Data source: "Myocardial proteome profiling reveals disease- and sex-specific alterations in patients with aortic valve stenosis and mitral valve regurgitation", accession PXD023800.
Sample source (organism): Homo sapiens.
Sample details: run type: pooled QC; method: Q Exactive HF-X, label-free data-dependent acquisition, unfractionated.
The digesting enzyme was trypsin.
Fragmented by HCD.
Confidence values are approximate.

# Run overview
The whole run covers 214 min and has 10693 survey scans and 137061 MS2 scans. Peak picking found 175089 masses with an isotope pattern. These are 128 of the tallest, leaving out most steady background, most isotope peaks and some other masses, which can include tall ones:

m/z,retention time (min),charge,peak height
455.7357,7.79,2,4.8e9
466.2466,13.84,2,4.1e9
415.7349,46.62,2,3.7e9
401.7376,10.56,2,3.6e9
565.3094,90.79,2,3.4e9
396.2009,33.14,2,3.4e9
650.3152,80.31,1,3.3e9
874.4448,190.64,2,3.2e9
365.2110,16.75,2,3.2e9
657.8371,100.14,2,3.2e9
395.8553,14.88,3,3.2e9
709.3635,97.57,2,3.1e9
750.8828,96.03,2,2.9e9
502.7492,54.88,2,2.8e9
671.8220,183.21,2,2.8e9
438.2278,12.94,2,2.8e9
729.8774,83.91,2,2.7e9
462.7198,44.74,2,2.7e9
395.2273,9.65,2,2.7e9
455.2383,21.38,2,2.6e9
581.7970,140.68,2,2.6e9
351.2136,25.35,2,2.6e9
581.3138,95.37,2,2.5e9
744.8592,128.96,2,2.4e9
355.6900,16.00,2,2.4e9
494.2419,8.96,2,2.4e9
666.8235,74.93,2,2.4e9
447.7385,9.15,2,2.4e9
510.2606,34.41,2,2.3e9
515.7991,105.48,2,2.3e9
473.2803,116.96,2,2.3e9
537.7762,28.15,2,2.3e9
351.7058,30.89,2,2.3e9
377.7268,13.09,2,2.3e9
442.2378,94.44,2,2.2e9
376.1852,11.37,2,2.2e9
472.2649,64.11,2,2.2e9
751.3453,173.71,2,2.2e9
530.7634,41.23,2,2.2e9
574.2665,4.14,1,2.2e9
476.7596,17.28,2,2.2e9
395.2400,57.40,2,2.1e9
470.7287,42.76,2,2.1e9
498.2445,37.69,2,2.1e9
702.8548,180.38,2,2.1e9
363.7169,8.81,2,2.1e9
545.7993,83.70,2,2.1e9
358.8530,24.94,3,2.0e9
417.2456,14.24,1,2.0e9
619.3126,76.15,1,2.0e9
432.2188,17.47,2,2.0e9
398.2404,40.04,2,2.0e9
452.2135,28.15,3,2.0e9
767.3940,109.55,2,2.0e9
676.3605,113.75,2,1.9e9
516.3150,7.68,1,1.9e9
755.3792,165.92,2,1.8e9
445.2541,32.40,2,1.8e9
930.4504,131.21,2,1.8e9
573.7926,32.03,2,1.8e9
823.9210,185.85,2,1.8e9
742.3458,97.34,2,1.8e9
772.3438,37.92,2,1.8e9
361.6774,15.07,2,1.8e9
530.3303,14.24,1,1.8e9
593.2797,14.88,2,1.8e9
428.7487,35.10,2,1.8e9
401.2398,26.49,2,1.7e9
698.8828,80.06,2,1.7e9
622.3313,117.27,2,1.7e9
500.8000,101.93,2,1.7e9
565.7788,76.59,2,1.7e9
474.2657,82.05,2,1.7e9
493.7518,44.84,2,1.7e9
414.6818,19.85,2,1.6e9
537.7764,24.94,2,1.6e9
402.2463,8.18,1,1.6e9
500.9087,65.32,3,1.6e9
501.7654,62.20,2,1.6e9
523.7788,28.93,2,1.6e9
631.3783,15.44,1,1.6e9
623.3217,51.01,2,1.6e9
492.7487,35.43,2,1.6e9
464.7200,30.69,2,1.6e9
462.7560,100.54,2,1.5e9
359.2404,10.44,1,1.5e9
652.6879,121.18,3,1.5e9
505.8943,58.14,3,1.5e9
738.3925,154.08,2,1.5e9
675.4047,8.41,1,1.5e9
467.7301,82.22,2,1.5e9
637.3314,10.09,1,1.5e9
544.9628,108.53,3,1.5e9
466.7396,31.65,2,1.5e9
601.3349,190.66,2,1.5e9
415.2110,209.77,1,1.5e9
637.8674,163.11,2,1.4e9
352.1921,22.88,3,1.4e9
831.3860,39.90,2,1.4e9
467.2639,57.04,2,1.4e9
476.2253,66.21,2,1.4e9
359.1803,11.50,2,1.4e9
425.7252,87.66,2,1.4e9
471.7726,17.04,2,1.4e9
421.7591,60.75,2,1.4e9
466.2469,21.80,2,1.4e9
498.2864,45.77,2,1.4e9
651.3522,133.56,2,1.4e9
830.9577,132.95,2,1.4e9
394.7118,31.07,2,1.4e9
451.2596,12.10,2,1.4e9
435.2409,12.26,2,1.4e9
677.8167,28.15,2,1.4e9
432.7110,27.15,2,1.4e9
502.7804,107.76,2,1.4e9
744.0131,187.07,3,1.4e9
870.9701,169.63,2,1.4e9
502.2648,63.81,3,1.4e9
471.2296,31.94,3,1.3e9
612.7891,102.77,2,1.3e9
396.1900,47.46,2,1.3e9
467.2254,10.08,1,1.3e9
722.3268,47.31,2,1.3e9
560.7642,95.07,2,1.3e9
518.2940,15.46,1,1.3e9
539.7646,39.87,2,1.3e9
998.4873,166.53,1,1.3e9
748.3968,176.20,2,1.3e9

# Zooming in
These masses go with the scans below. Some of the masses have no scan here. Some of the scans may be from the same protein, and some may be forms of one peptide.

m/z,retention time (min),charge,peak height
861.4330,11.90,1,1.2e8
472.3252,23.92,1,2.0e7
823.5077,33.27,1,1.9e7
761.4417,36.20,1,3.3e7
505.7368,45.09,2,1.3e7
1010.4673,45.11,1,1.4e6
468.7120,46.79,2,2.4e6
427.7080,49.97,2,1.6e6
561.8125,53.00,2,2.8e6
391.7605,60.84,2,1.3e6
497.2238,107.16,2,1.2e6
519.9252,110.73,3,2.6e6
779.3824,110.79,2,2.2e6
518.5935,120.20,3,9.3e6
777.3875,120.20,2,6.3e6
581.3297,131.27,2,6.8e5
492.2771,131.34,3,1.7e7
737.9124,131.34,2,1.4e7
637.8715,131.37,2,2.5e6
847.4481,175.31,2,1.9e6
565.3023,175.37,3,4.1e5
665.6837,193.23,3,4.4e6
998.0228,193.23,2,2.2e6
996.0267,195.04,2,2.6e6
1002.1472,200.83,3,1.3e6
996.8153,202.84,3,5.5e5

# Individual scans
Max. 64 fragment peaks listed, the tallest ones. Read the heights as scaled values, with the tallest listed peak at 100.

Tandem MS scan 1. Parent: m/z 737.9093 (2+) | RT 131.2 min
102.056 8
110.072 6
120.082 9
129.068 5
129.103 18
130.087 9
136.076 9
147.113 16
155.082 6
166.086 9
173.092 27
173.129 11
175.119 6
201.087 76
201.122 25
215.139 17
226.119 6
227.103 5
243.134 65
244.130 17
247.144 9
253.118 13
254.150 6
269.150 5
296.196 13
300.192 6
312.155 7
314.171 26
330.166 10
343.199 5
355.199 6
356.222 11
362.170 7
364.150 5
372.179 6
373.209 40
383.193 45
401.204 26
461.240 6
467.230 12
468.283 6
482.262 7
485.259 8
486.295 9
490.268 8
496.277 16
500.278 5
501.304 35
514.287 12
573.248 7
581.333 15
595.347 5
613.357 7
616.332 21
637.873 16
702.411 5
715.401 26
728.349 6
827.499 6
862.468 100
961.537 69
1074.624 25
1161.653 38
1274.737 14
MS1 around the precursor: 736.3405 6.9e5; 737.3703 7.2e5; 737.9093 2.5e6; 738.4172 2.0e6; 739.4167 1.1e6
Shortlist:
- AELSLVFVDKPEK [secure]
Ions assigned: 862.468 y7, 201.087 b2, 961.537 y8, 243.134 internal EL, 383.193 b4-H2O, 373.209 y3, 1161.653 y10, 501.304 y4, 173.092 a2, 715.401 y6, 401.204 b4, 314.171 b3, 1074.624 y9, 201.122 internal LS, 616.332 y5, 129.103 y1-H2O, 244.130 internal DK, 215.139 internal EL-CO, 496.277 b5-H2O, 147.113 y1, 637.873 y11^2, 581.333 y10^2, 1274.737 y11, 514.287 b5, 173.129 internal LS-CO, 330.166 internal ELS, 120.082 Imm-F, 486.295 a5, 247.144 internal VF, 130.087 y1-NH3, 102.056 Imm-E, 490.268 internal FVDK, 312.155 internal ELS-H2O, 362.170 internal FVD, 613.357 b6, 461.240 internal VFVD, 355.199 y3-H2O, 300.192 internal SLV, 595.347 b6-H2O, 343.199 internal VDK, 227.103 internal PE

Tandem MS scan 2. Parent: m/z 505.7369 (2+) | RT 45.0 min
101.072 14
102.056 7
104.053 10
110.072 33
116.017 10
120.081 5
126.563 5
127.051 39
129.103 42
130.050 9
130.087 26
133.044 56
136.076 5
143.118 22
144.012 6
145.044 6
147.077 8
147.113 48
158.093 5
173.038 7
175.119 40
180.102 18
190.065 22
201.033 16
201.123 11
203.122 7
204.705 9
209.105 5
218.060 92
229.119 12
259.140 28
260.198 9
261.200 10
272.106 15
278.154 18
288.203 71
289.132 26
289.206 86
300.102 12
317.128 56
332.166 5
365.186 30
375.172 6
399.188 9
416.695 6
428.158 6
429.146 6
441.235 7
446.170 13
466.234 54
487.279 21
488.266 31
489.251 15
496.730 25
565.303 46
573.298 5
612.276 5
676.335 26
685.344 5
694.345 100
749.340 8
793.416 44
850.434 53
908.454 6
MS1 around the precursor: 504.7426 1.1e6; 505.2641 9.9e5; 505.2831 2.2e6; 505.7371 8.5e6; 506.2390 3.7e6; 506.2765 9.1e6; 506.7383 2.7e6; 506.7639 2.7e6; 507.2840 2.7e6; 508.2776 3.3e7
Shortlist:
- C[Carbamidomethyl]GVEVTSMK [secure]
Ions assigned: 694.345 y6, 218.060 b2, 317.128 b3, 133.044 a1, 466.234 y4, 850.434 y8, 147.113 y1, 565.303 y5, 793.416 y7, 129.103 y1-H2O, 365.186 y3, 676.335 y6-H2O, 130.087 y1-NH3, 289.132 a3, 496.730 prec-H2O^2, 190.065 a2, 278.154 y2, 446.170 b4, 229.119 internal VE, 201.123 internal VT, 104.053 Imm-M, 102.056 Imm-E, 428.158 b4-H2O

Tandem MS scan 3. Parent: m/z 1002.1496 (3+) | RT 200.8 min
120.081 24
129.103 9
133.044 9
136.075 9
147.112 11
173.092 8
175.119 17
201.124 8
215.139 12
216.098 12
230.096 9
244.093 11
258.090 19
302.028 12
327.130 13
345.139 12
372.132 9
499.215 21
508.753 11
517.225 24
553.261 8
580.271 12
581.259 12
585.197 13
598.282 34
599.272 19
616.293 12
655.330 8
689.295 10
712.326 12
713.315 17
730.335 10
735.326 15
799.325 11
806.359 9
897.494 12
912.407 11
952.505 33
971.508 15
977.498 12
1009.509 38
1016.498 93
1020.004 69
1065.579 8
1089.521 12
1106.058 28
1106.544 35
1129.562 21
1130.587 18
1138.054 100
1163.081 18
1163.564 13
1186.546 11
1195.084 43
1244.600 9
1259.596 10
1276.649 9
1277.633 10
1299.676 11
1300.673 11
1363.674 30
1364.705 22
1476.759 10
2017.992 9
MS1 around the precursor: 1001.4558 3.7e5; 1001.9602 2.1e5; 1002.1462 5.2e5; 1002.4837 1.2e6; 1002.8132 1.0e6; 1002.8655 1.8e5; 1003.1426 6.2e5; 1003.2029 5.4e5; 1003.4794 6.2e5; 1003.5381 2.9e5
Shortlist:
- ATENTVNPC[Carbamidomethyl]PDDTLISFLPLAHM[Oxidation]FER [secure]
Ions assigned: 1138.054 y19^2, 1016.498 y8, 1195.084 y20^2, 1009.509 y17^2, 598.282 b6-H2O, 952.505 y8-CH4SO, 1363.674 y11, 517.225 b5, 120.081 Imm-F, 499.215 b5-H2O, 599.272 b6-NH3, 258.090 internal PC[Carbamidomethyl], 713.315 b7-NH3, 175.119 y1, 735.326 y5, 585.197 internal PC[Carbamidomethyl]PDD, 327.130 internal TEN-H2O, 345.139 internal TEN, 712.326 b7-H2O, 215.139 internal TL, 616.293 b6, 1089.521 y18^2, 216.098 internal NT, 1186.546 y20-NH3^2, 1300.673 y11-CH4SO+i, 244.093 internal EN, 508.753 y8^2, 1299.676 y11-CH4SO, 1476.759 y12, 730.335 b7, 1276.649 y10, 372.132 internal NPC[Carbamidomethyl], 806.359 y6, 133.044 Imm-C(cam), 230.096 internal PC[Carbamidomethyl]-CO, 2017.992 y17, 1244.600 y21^2, 1065.579 y9-CH4SO, 201.124 internal TV, 173.092 b2, 655.330 internal PDDTLI

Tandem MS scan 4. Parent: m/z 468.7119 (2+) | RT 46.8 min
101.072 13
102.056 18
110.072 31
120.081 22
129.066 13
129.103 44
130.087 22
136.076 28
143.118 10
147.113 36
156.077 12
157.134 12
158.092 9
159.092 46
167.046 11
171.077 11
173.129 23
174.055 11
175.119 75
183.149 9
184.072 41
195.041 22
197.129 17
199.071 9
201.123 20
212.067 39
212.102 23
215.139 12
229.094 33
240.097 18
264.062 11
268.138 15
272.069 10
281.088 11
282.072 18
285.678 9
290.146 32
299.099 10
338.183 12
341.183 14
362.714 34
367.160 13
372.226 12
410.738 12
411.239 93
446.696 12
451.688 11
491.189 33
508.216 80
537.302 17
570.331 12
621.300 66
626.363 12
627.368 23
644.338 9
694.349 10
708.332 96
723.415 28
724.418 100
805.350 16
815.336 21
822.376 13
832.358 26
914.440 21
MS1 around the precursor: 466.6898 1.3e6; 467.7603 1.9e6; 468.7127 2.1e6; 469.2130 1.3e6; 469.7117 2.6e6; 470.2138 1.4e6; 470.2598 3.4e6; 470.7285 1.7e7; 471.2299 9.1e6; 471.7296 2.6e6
Shortlist:
- NNSLW[Dioxidation]DR [probable]
Ions assigned: 708.332 y5, 508.216 y3, 175.119 y1, 621.300 y4, 159.092 Imm-W, 212.067 b2-NH3, 229.094 b2, 491.189 y3-NH3, 290.146 y2, 805.350 y6-NH3, 822.376 y6, 299.099 b3-NH3, 158.092 y1-NH3

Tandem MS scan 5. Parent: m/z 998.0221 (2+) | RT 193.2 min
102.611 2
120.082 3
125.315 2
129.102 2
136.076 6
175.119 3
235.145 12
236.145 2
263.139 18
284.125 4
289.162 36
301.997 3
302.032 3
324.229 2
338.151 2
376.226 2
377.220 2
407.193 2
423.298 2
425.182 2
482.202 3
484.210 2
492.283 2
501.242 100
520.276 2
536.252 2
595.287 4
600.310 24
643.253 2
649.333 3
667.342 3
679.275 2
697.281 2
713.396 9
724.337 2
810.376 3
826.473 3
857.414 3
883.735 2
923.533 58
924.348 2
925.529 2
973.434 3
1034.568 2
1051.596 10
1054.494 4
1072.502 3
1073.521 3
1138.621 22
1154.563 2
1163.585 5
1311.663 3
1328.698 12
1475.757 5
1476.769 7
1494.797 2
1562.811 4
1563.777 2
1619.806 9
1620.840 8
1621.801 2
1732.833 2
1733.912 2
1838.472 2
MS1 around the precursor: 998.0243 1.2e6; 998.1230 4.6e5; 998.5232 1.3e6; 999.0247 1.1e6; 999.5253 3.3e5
Shortlist:
- VYIGSFW[Trp->Kynurenin]SQPLLVPDNR [probable]
Ions assigned: 501.242 y4, 923.533 y8, 289.162 y2, 600.310 y5, 1138.621 y10, 263.139 b2, 1328.698 y11, 235.145 a2, 1051.596 y9, 1619.806 y14, 713.396 y6, 1476.769 b13-H2O, 136.076 Imm-Y, 1475.757 y12, 1562.811 y13, 1054.494 b9-H2O, 1072.502 b9, 175.119 y1, 1311.663 y11-NH3, 120.082 Imm-F, 857.414 b7, 649.333 b6-H2O, 667.342 b6, 482.202 internal GSFW[Trp->Kynurenin], 826.473 y7, 484.210 y4-NH3, 520.276 b5, 1494.797 b13, 1034.568 y9-NH3, 236.145 a2+i, 492.283 a5, 338.151 internal FW[Trp->Kynurenin], 324.229 internal PLL, 376.226 b3, 425.182 internal SFW[Trp->Kynurenin], 423.298 internal PLLV

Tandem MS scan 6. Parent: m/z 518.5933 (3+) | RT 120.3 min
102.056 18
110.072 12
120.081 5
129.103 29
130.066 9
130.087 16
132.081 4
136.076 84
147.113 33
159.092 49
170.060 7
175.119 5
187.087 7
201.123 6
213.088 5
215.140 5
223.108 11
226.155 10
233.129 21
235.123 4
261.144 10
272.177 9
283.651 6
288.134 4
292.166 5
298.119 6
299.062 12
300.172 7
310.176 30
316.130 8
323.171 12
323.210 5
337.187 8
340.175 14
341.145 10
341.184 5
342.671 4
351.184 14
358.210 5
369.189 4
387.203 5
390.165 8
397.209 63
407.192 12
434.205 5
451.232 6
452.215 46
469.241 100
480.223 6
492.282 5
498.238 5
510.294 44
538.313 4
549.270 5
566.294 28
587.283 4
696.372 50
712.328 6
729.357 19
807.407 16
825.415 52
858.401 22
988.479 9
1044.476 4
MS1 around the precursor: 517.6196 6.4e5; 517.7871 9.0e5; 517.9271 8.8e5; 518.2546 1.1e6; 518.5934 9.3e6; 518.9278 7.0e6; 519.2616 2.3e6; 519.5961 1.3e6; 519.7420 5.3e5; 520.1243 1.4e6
Shortlist:
- KPDQPYEWLSYK [secure]
Ions assigned: 469.241 b4, 136.076 Imm-Y, 397.209 y3, 825.415 y6, 696.372 y5, 159.092 Imm-W, 452.215 b4-NH3, 510.294 y4, 147.113 y1, 310.176 y2, 129.103 y1-H2O, 566.294 b5, 858.401 b7, 729.357 b6, 102.056 Imm-E, 130.087 y1-NH3, 807.407 y6-H2O, 340.175 y5-NH3^2, 323.171 b3-H2O, 341.145 internal PDQ, 226.155 b2, 272.177 internal WL-CO, 988.479 y7, 316.130 internal EW, 390.165 internal PYE, 300.172 internal WL, 283.651 b5^2, 298.119 internal EW-H2O, 712.328 b6-NH3, 451.232 b4-H2O, 201.123 internal LS, 387.203 internal WLS, 549.270 b5-NH3, 341.184 b3, 492.282 y4-H2O, 292.166 y2-H2O, 213.088 internal PD, 288.134 internal EW-CO, 369.189 internal WLS-H2O, 235.123 b4^2, 1044.476 b8

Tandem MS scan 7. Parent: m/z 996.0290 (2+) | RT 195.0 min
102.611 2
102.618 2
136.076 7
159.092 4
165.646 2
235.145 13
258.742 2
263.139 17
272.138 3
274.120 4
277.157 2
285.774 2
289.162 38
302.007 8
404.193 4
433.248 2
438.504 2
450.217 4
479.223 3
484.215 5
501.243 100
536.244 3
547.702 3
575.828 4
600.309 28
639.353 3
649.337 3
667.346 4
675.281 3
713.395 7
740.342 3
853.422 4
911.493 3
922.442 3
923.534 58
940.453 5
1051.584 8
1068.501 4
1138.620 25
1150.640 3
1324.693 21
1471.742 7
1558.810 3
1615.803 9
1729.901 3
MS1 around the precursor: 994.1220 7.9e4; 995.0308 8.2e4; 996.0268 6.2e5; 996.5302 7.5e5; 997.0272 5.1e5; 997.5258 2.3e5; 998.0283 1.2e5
Compared with scan 5, this peptide measures about 3.99 Da lighter. Shared peaks include scan 5's b6, y2, y4, y5, y6, y8, y9 and y10. Shifted by that mass: that scan's b7 to 853.422, b9 to 1068.501, y11 to 1324.693, y12 to 1471.742, y13 to 1558.810.
Shortlist:
- VYIGSFWSQPLLVPDNR [secure]
Ions assigned: 501.243 y4, 923.534 y8, 289.162 y2, 600.309 y5, 1138.620 y10, 1324.693 y11, 263.139 b2, 235.145 a2, 1615.803 y14, 1051.584 y9, 136.076 Imm-Y, 713.395 y6, 1471.742 y12, 484.215 y4-NH3, 940.453 b8, 853.422 b7, 667.346 b6, 159.092 Imm-W, 404.193 y3, 1068.501 b9, 274.120 internal WS, 1558.810 y13, 639.353 a6, 649.337 b6-H2O, 272.138 y2-NH3, 922.442 b8-H2O, 433.248 b4, 277.157 internal YI

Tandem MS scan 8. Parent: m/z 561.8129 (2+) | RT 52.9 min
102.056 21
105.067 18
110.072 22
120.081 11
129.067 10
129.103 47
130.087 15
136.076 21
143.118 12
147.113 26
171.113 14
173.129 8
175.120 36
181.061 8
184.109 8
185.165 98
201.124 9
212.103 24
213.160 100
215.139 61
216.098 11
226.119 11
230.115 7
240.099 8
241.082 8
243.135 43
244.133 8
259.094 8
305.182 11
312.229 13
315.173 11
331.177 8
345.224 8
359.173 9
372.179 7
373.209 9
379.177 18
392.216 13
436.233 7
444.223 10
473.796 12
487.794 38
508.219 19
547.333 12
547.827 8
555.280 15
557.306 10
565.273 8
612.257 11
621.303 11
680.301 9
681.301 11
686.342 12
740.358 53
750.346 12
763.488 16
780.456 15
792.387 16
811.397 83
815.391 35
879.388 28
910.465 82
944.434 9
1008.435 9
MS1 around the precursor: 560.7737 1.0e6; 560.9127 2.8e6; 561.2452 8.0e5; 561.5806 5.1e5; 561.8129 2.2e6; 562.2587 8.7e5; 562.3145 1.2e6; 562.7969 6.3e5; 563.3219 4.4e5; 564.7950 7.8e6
Shortlist:
- VLVAGQYSTGK [secure]
Ions assigned: 213.160 b2, 185.165 a2, 811.397 y8, 910.465 y9, 740.358 y7, 129.103 y1-H2O, 147.113 y1, 136.076 Imm-Y, 555.280 y5, 130.087 y1-NH3, 312.229 b3, 392.216 y4, 305.182 y3

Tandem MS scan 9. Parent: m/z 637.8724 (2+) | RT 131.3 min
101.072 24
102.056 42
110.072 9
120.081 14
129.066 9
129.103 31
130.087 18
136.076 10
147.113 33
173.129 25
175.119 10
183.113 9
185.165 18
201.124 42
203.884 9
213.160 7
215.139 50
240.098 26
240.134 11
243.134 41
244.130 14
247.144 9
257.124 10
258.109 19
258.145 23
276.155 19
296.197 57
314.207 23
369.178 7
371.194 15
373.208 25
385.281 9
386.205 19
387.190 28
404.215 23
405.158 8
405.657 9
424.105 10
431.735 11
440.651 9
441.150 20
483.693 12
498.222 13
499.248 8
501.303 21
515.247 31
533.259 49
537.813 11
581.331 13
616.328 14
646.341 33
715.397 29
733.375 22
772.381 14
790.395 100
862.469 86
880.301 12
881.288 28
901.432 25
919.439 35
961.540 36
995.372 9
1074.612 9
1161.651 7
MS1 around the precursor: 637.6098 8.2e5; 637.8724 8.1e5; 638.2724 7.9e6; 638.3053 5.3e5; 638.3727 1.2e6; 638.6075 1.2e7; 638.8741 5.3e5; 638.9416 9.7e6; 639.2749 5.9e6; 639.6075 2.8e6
Compared with scan 1, this peptide measures about 200.07 Da lighter. Shared peaks include scan 1's y4, y5, y6, y7, y8, y9, y10 and y10^2. Shifted by that mass: that scan's b4 to 201.124 (b2 here), b5 to 314.207 (b3 here).
Shortlist:
- LSLVFVDKPEK [secure]
Ions assigned: 862.469 y7, 296.197 b3-H2O, 201.124 b2, 102.056 Imm-E, 961.540 y8, 147.113 y1, 129.103 y1-H2O, 715.397 y6, 173.129 a2, 373.208 y3, 258.145 y2-H2O, 314.207 b3, 501.303 y4, 276.155 y2, 130.087 y1-NH3, 120.081 Imm-F, 616.328 y5, 581.331 y10^2, 537.813 y9^2, 431.735 y7^2, 1074.612 y9, 183.113 b2-H2O, 1161.651 y10

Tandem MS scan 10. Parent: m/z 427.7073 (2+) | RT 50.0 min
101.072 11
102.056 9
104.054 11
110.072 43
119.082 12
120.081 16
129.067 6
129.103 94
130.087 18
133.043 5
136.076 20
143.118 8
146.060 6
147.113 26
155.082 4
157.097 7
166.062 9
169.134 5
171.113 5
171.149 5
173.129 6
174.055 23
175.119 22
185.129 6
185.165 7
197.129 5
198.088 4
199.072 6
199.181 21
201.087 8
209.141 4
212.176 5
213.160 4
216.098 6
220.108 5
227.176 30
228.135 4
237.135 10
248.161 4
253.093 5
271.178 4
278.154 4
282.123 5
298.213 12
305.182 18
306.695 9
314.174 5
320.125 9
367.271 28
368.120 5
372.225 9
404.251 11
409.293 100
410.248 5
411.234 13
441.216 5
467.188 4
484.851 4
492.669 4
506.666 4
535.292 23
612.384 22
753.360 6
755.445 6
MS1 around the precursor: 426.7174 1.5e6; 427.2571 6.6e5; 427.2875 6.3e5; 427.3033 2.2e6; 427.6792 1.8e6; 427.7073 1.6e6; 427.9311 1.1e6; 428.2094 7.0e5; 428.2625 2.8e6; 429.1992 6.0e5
Shortlist:
- TW[Dioxidation]MVGTK [probable]
Ions assigned: 129.103 y1-H2O, 147.113 y1, 535.292 y5, 305.182 y3, 130.087 y1-NH3, 104.054 Imm-M, 404.251 y4, 320.125 b2, 753.360 y6, 248.161 y2

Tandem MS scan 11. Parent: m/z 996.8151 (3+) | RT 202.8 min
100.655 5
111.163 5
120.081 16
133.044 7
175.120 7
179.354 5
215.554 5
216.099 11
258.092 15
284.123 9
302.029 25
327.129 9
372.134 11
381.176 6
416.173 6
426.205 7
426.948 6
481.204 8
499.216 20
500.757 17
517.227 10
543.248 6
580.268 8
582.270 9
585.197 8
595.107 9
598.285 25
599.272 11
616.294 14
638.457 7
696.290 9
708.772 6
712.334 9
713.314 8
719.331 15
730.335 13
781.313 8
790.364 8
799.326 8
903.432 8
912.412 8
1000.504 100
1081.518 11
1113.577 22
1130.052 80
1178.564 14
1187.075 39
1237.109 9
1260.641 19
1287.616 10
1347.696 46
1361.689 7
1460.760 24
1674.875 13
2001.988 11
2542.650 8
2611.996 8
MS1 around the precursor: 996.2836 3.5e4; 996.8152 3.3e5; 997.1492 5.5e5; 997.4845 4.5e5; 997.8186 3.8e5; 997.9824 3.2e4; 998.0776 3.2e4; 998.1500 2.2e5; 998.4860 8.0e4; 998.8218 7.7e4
Against scan 3, the neutral mass is about 16.00 Da lighter. Recurring here: that scan's b5, b6, b7 and y1. Shifted by that mass, divided by the ion's charge: scan 3's y5 to 719.331, y6 to 790.364, y8 to 1000.504, y8^2 to 500.757, y10 to 1260.641.
Shortlist:
- ATENTVNPC[Carbamidomethyl]PDDTLISFLPLAHMFER [secure]
Ions assigned: 1000.504 y8, 1130.052 y19^2, 1347.696 y11, 1187.075 y20^2, 598.285 b6-H2O, 1460.760 y12, 1113.577 y9, 499.216 b5-H2O, 1260.641 y10, 500.757 y8^2, 120.081 Imm-F, 258.092 internal PC[Carbamidomethyl], 719.331 y5, 1178.564 y20-NH3^2, 616.294 b6, 1674.875 y14, 730.335 b7, 216.099 internal NT, 599.272 b6-NH3, 372.134 internal NPC[Carbamidomethyl], 1081.518 y18^2, 2001.988 y17, 517.227 b5, 582.270 y4, 284.123 b3-H2O, 712.334 b7-H2O, 585.197 internal PC[Carbamidomethyl]PDD, 790.364 y6, 713.314 b7-NH3, 175.120 y1, 133.044 Imm-C(cam), 416.173 b4

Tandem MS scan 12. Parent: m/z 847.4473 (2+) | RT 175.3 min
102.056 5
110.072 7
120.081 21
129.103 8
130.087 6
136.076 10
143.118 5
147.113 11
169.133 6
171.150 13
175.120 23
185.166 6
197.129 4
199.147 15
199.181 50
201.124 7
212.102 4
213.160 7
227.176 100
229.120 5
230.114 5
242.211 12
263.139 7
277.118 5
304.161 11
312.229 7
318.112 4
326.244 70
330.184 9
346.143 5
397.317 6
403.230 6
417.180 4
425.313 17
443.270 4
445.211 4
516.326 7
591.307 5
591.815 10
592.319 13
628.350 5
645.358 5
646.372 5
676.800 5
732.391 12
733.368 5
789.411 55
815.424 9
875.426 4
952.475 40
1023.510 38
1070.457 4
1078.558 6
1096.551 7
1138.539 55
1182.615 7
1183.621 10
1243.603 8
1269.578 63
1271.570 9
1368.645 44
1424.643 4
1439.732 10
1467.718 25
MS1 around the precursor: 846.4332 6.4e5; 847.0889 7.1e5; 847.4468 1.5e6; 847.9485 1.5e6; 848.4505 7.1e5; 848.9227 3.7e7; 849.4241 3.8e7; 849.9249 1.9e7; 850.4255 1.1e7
Shortlist:
- IIVVMDAYGSELVER [secure]
Ions assigned: 227.176 b2, 326.244 b3, 1269.578 y11, 789.411 y7, 1138.539 y10, 199.181 a2, 1368.645 y12, 952.475 y8, 1023.510 y9, 1467.718 y13, 175.120 y1, 425.313 b4, 732.391 y6, 304.161 y2, 136.076 Imm-Y, 330.184 internal VVM, 312.229 internal IVV, 213.160 internal IV, 201.124 internal VE-CO, 397.317 a4, 403.230 y3, 185.166 internal IV-CO, 229.120 internal VE, 102.056 Imm-E, 645.358 y5, 346.143 internal VMD, 318.112 internal MDA, 443.270 internal IVVM, 417.180 internal VMDA, 445.211 internal VVMD

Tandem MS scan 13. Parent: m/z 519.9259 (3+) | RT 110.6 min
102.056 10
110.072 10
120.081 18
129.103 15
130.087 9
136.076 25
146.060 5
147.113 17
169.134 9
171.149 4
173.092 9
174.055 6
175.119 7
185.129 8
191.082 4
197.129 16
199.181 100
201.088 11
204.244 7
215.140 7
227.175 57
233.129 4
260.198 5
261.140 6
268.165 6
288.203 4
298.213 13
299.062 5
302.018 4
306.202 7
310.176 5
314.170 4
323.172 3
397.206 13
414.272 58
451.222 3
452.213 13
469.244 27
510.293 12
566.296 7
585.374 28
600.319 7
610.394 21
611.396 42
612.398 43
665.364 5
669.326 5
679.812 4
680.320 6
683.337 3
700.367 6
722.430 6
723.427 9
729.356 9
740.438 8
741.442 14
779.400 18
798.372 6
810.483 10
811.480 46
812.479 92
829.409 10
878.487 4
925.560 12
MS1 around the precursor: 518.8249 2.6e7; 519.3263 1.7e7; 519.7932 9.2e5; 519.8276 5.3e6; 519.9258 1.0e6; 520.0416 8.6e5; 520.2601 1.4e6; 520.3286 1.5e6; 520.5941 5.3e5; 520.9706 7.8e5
Compared with scan 6, this peptide measures about 4.00 Da heavier. Shared peaks include scan 6's b4, b5, b6, y1, y2, y3 and y4. Moved by the same mass: that scan's y5 to 700.367, y6 to 829.409.
Shortlist:
- KPDQPYEW[Trp->Kynurenin]LSYK [probable]
Ions assigned: 469.244 b4, 136.076 Imm-Y, 147.113 y1, 129.103 y1-H2O, 397.206 y3, 452.213 b4-NH3, 510.293 y4, 829.409 y6, 102.056 Imm-E, 130.087 y1-NH3, 729.356 b6, 566.296 b5, 700.367 y5, 310.176 y2, 683.337 y5-NH3, 323.172 b3-H2O

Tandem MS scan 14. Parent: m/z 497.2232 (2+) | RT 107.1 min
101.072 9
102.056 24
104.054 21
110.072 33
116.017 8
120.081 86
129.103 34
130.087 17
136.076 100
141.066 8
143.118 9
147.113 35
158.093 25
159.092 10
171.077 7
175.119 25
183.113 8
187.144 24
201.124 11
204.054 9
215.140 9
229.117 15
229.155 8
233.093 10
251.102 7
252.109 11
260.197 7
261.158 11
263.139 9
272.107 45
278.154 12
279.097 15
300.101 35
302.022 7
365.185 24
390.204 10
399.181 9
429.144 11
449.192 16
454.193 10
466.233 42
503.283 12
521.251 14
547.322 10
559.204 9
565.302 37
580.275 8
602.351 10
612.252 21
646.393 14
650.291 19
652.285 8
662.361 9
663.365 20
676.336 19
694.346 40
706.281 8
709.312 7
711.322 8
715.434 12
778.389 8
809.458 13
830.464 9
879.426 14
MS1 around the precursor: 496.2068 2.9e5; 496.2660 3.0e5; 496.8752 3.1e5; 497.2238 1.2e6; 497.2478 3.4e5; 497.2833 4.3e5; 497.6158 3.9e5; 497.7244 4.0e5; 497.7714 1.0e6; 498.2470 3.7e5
Against scan 2, this peptide measures about 17.03 Da lighter. Shared peaks include scan 2's y1, y2, y3, y4, y5 and y6. Shifted by that mass: that scan's b3 to 300.101, b4 to 429.144.
Shortlist:
- C[Pyro-carbamidomethyl]GVEVTSMK [favoured]
Ions assigned: 272.107 a3, 466.233 y4, 694.346 y6, 565.302 y5, 147.113 y1, 300.101 b3, 129.103 y1-H2O, 102.056 Imm-E, 365.185 y3, 104.054 Imm-M, 676.336 y6-H2O, 130.087 y1-NH3, 278.154 y2, 429.144 b4, 116.017 a1

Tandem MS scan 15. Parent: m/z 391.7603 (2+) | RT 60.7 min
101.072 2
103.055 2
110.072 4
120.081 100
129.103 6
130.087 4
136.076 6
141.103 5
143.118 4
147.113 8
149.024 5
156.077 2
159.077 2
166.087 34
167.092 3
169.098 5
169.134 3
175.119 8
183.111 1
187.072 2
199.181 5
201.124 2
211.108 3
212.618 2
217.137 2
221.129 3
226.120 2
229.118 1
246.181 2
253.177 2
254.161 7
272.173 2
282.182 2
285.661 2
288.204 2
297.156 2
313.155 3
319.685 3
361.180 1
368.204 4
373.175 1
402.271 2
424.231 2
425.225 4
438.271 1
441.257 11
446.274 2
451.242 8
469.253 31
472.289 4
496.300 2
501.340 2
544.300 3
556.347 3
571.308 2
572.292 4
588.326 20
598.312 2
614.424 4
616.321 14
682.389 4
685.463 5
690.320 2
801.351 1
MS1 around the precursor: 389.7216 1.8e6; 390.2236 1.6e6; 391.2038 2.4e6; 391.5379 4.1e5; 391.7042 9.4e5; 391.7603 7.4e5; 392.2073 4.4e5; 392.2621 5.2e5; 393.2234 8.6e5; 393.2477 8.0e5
Shortlist:
- PALVGVVK [probable]
Ions assigned: 147.113 y1, 129.103 y1-H2O, 685.463 y7, 169.098 b2, 141.103 a2, 130.087 y1-NH3, 614.424 y6, 501.340 y5, 282.182 b3, 402.271 y4, 246.181 y2, 438.271 b5

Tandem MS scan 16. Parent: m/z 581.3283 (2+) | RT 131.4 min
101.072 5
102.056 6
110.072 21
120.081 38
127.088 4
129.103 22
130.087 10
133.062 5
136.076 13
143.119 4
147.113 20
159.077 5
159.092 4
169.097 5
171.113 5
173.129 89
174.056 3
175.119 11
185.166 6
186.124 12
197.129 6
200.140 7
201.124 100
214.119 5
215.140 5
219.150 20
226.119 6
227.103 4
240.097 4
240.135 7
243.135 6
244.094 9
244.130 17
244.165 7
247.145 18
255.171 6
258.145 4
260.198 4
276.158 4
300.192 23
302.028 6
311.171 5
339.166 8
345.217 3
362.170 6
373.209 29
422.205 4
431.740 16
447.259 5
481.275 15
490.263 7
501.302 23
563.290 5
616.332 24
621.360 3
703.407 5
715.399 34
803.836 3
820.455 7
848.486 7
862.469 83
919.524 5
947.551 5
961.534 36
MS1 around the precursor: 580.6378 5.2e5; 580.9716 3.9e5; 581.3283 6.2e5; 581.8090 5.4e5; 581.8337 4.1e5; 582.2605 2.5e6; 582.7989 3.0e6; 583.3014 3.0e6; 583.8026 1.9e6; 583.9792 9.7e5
Against scan 9, this peptide measures about 113.09 Da lighter. The peaks in common include scan 9's y2, y3, y4, y5, y6, y7, y7^2 and y8. Moved by the same mass, divided by the ion's charge: scan 9's b3 to 201.124 (b2 here), y9^2 to 481.275 (y8^2 here).
Shortlist:
- SLVFVDKPEK [secure]
Ions assigned: 201.124 b2, 173.129 a2, 862.469 y7, 120.081 Imm-F, 961.534 y8, 715.399 y6, 373.209 y3, 616.332 y5, 300.192 b3, 501.302 y4, 129.103 y1-H2O, 147.113 y1, 219.150 internal VF-CO, 247.145 internal VF, 244.130 internal DK, 431.740 y7^2, 481.275 y8^2, 130.087 y1-NH3, 102.056 Imm-E, 362.170 internal FVD, 447.259 b4, 258.145 y2-H2O, 276.158 y2, 227.103 internal PE

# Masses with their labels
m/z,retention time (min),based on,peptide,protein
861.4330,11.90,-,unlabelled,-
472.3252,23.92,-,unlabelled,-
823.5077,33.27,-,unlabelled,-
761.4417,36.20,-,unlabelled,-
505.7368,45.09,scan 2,C[Carbamidomethyl]GVEVTSMK,ACSL1
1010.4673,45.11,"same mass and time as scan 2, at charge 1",C[Carbamidomethyl]GVEVTSMK,ACSL1
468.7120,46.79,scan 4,NNSLW[Dioxidation]DR,ACSL1
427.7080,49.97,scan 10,TW[Dioxidation]MVGTK,EHD2
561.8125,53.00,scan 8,VLVAGQYSTGK,EHD2
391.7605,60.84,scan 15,PALVGVVK,GRPEL1
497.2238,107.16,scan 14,C[Pyro-carbamidomethyl]GVEVTSMK (uncertain),"ACSL1, if the peptide is right"
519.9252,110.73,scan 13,KPDQPYEW[Trp->Kynurenin]LSYK,ACSL1
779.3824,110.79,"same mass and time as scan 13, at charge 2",KPDQPYEW[Trp->Kynurenin]LSYK,ACSL1
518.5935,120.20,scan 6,KPDQPYEWLSYK,ACSL1
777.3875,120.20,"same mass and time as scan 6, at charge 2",KPDQPYEWLSYK,ACSL1
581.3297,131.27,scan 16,SLVFVDKPEK,ACSL1
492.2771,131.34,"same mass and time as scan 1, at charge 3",AELSLVFVDKPEK,ACSL1
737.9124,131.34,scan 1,AELSLVFVDKPEK,ACSL1
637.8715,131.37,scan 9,LSLVFVDKPEK,ACSL1
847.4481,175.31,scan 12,IIVVMDAYGSELVER,ACSL1
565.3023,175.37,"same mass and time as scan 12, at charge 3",IIVVMDAYGSELVER,ACSL1
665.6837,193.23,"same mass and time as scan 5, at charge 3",VYIGSFW[Trp->Kynurenin]SQPLLVPDNR,EHD2
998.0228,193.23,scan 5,VYIGSFW[Trp->Kynurenin]SQPLLVPDNR,EHD2
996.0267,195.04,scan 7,VYIGSFWSQPLLVPDNR,EHD2
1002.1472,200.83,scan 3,ATENTVNPC[Carbamidomethyl]PDDTLISFLPLAHM[Oxidation]FER,ACSL1
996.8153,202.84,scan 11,ATENTVNPC[Carbamidomethyl]PDDTLISFLPLAHMFER,ACSL1

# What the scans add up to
- Scans 1, 2, 3, 4, 6, 9, 11, 12, 13 and 16: 8 peptides of Long-chain-fatty-acid--CoA ligase 1 (ACSL1, P33121). These scans cover residues 113-124, 193-205, 223-237, 241-249, 303-328 and 408-414 of its 698 residues. Scan 14 may belong here too.
- Scans 5, 7, 8 and 10: 3 peptides of EH domain-containing protein 2 (EHD2, Q9NZN4). These scans cover residues 61-71, 252-268 and 474-480 of its 543 residues.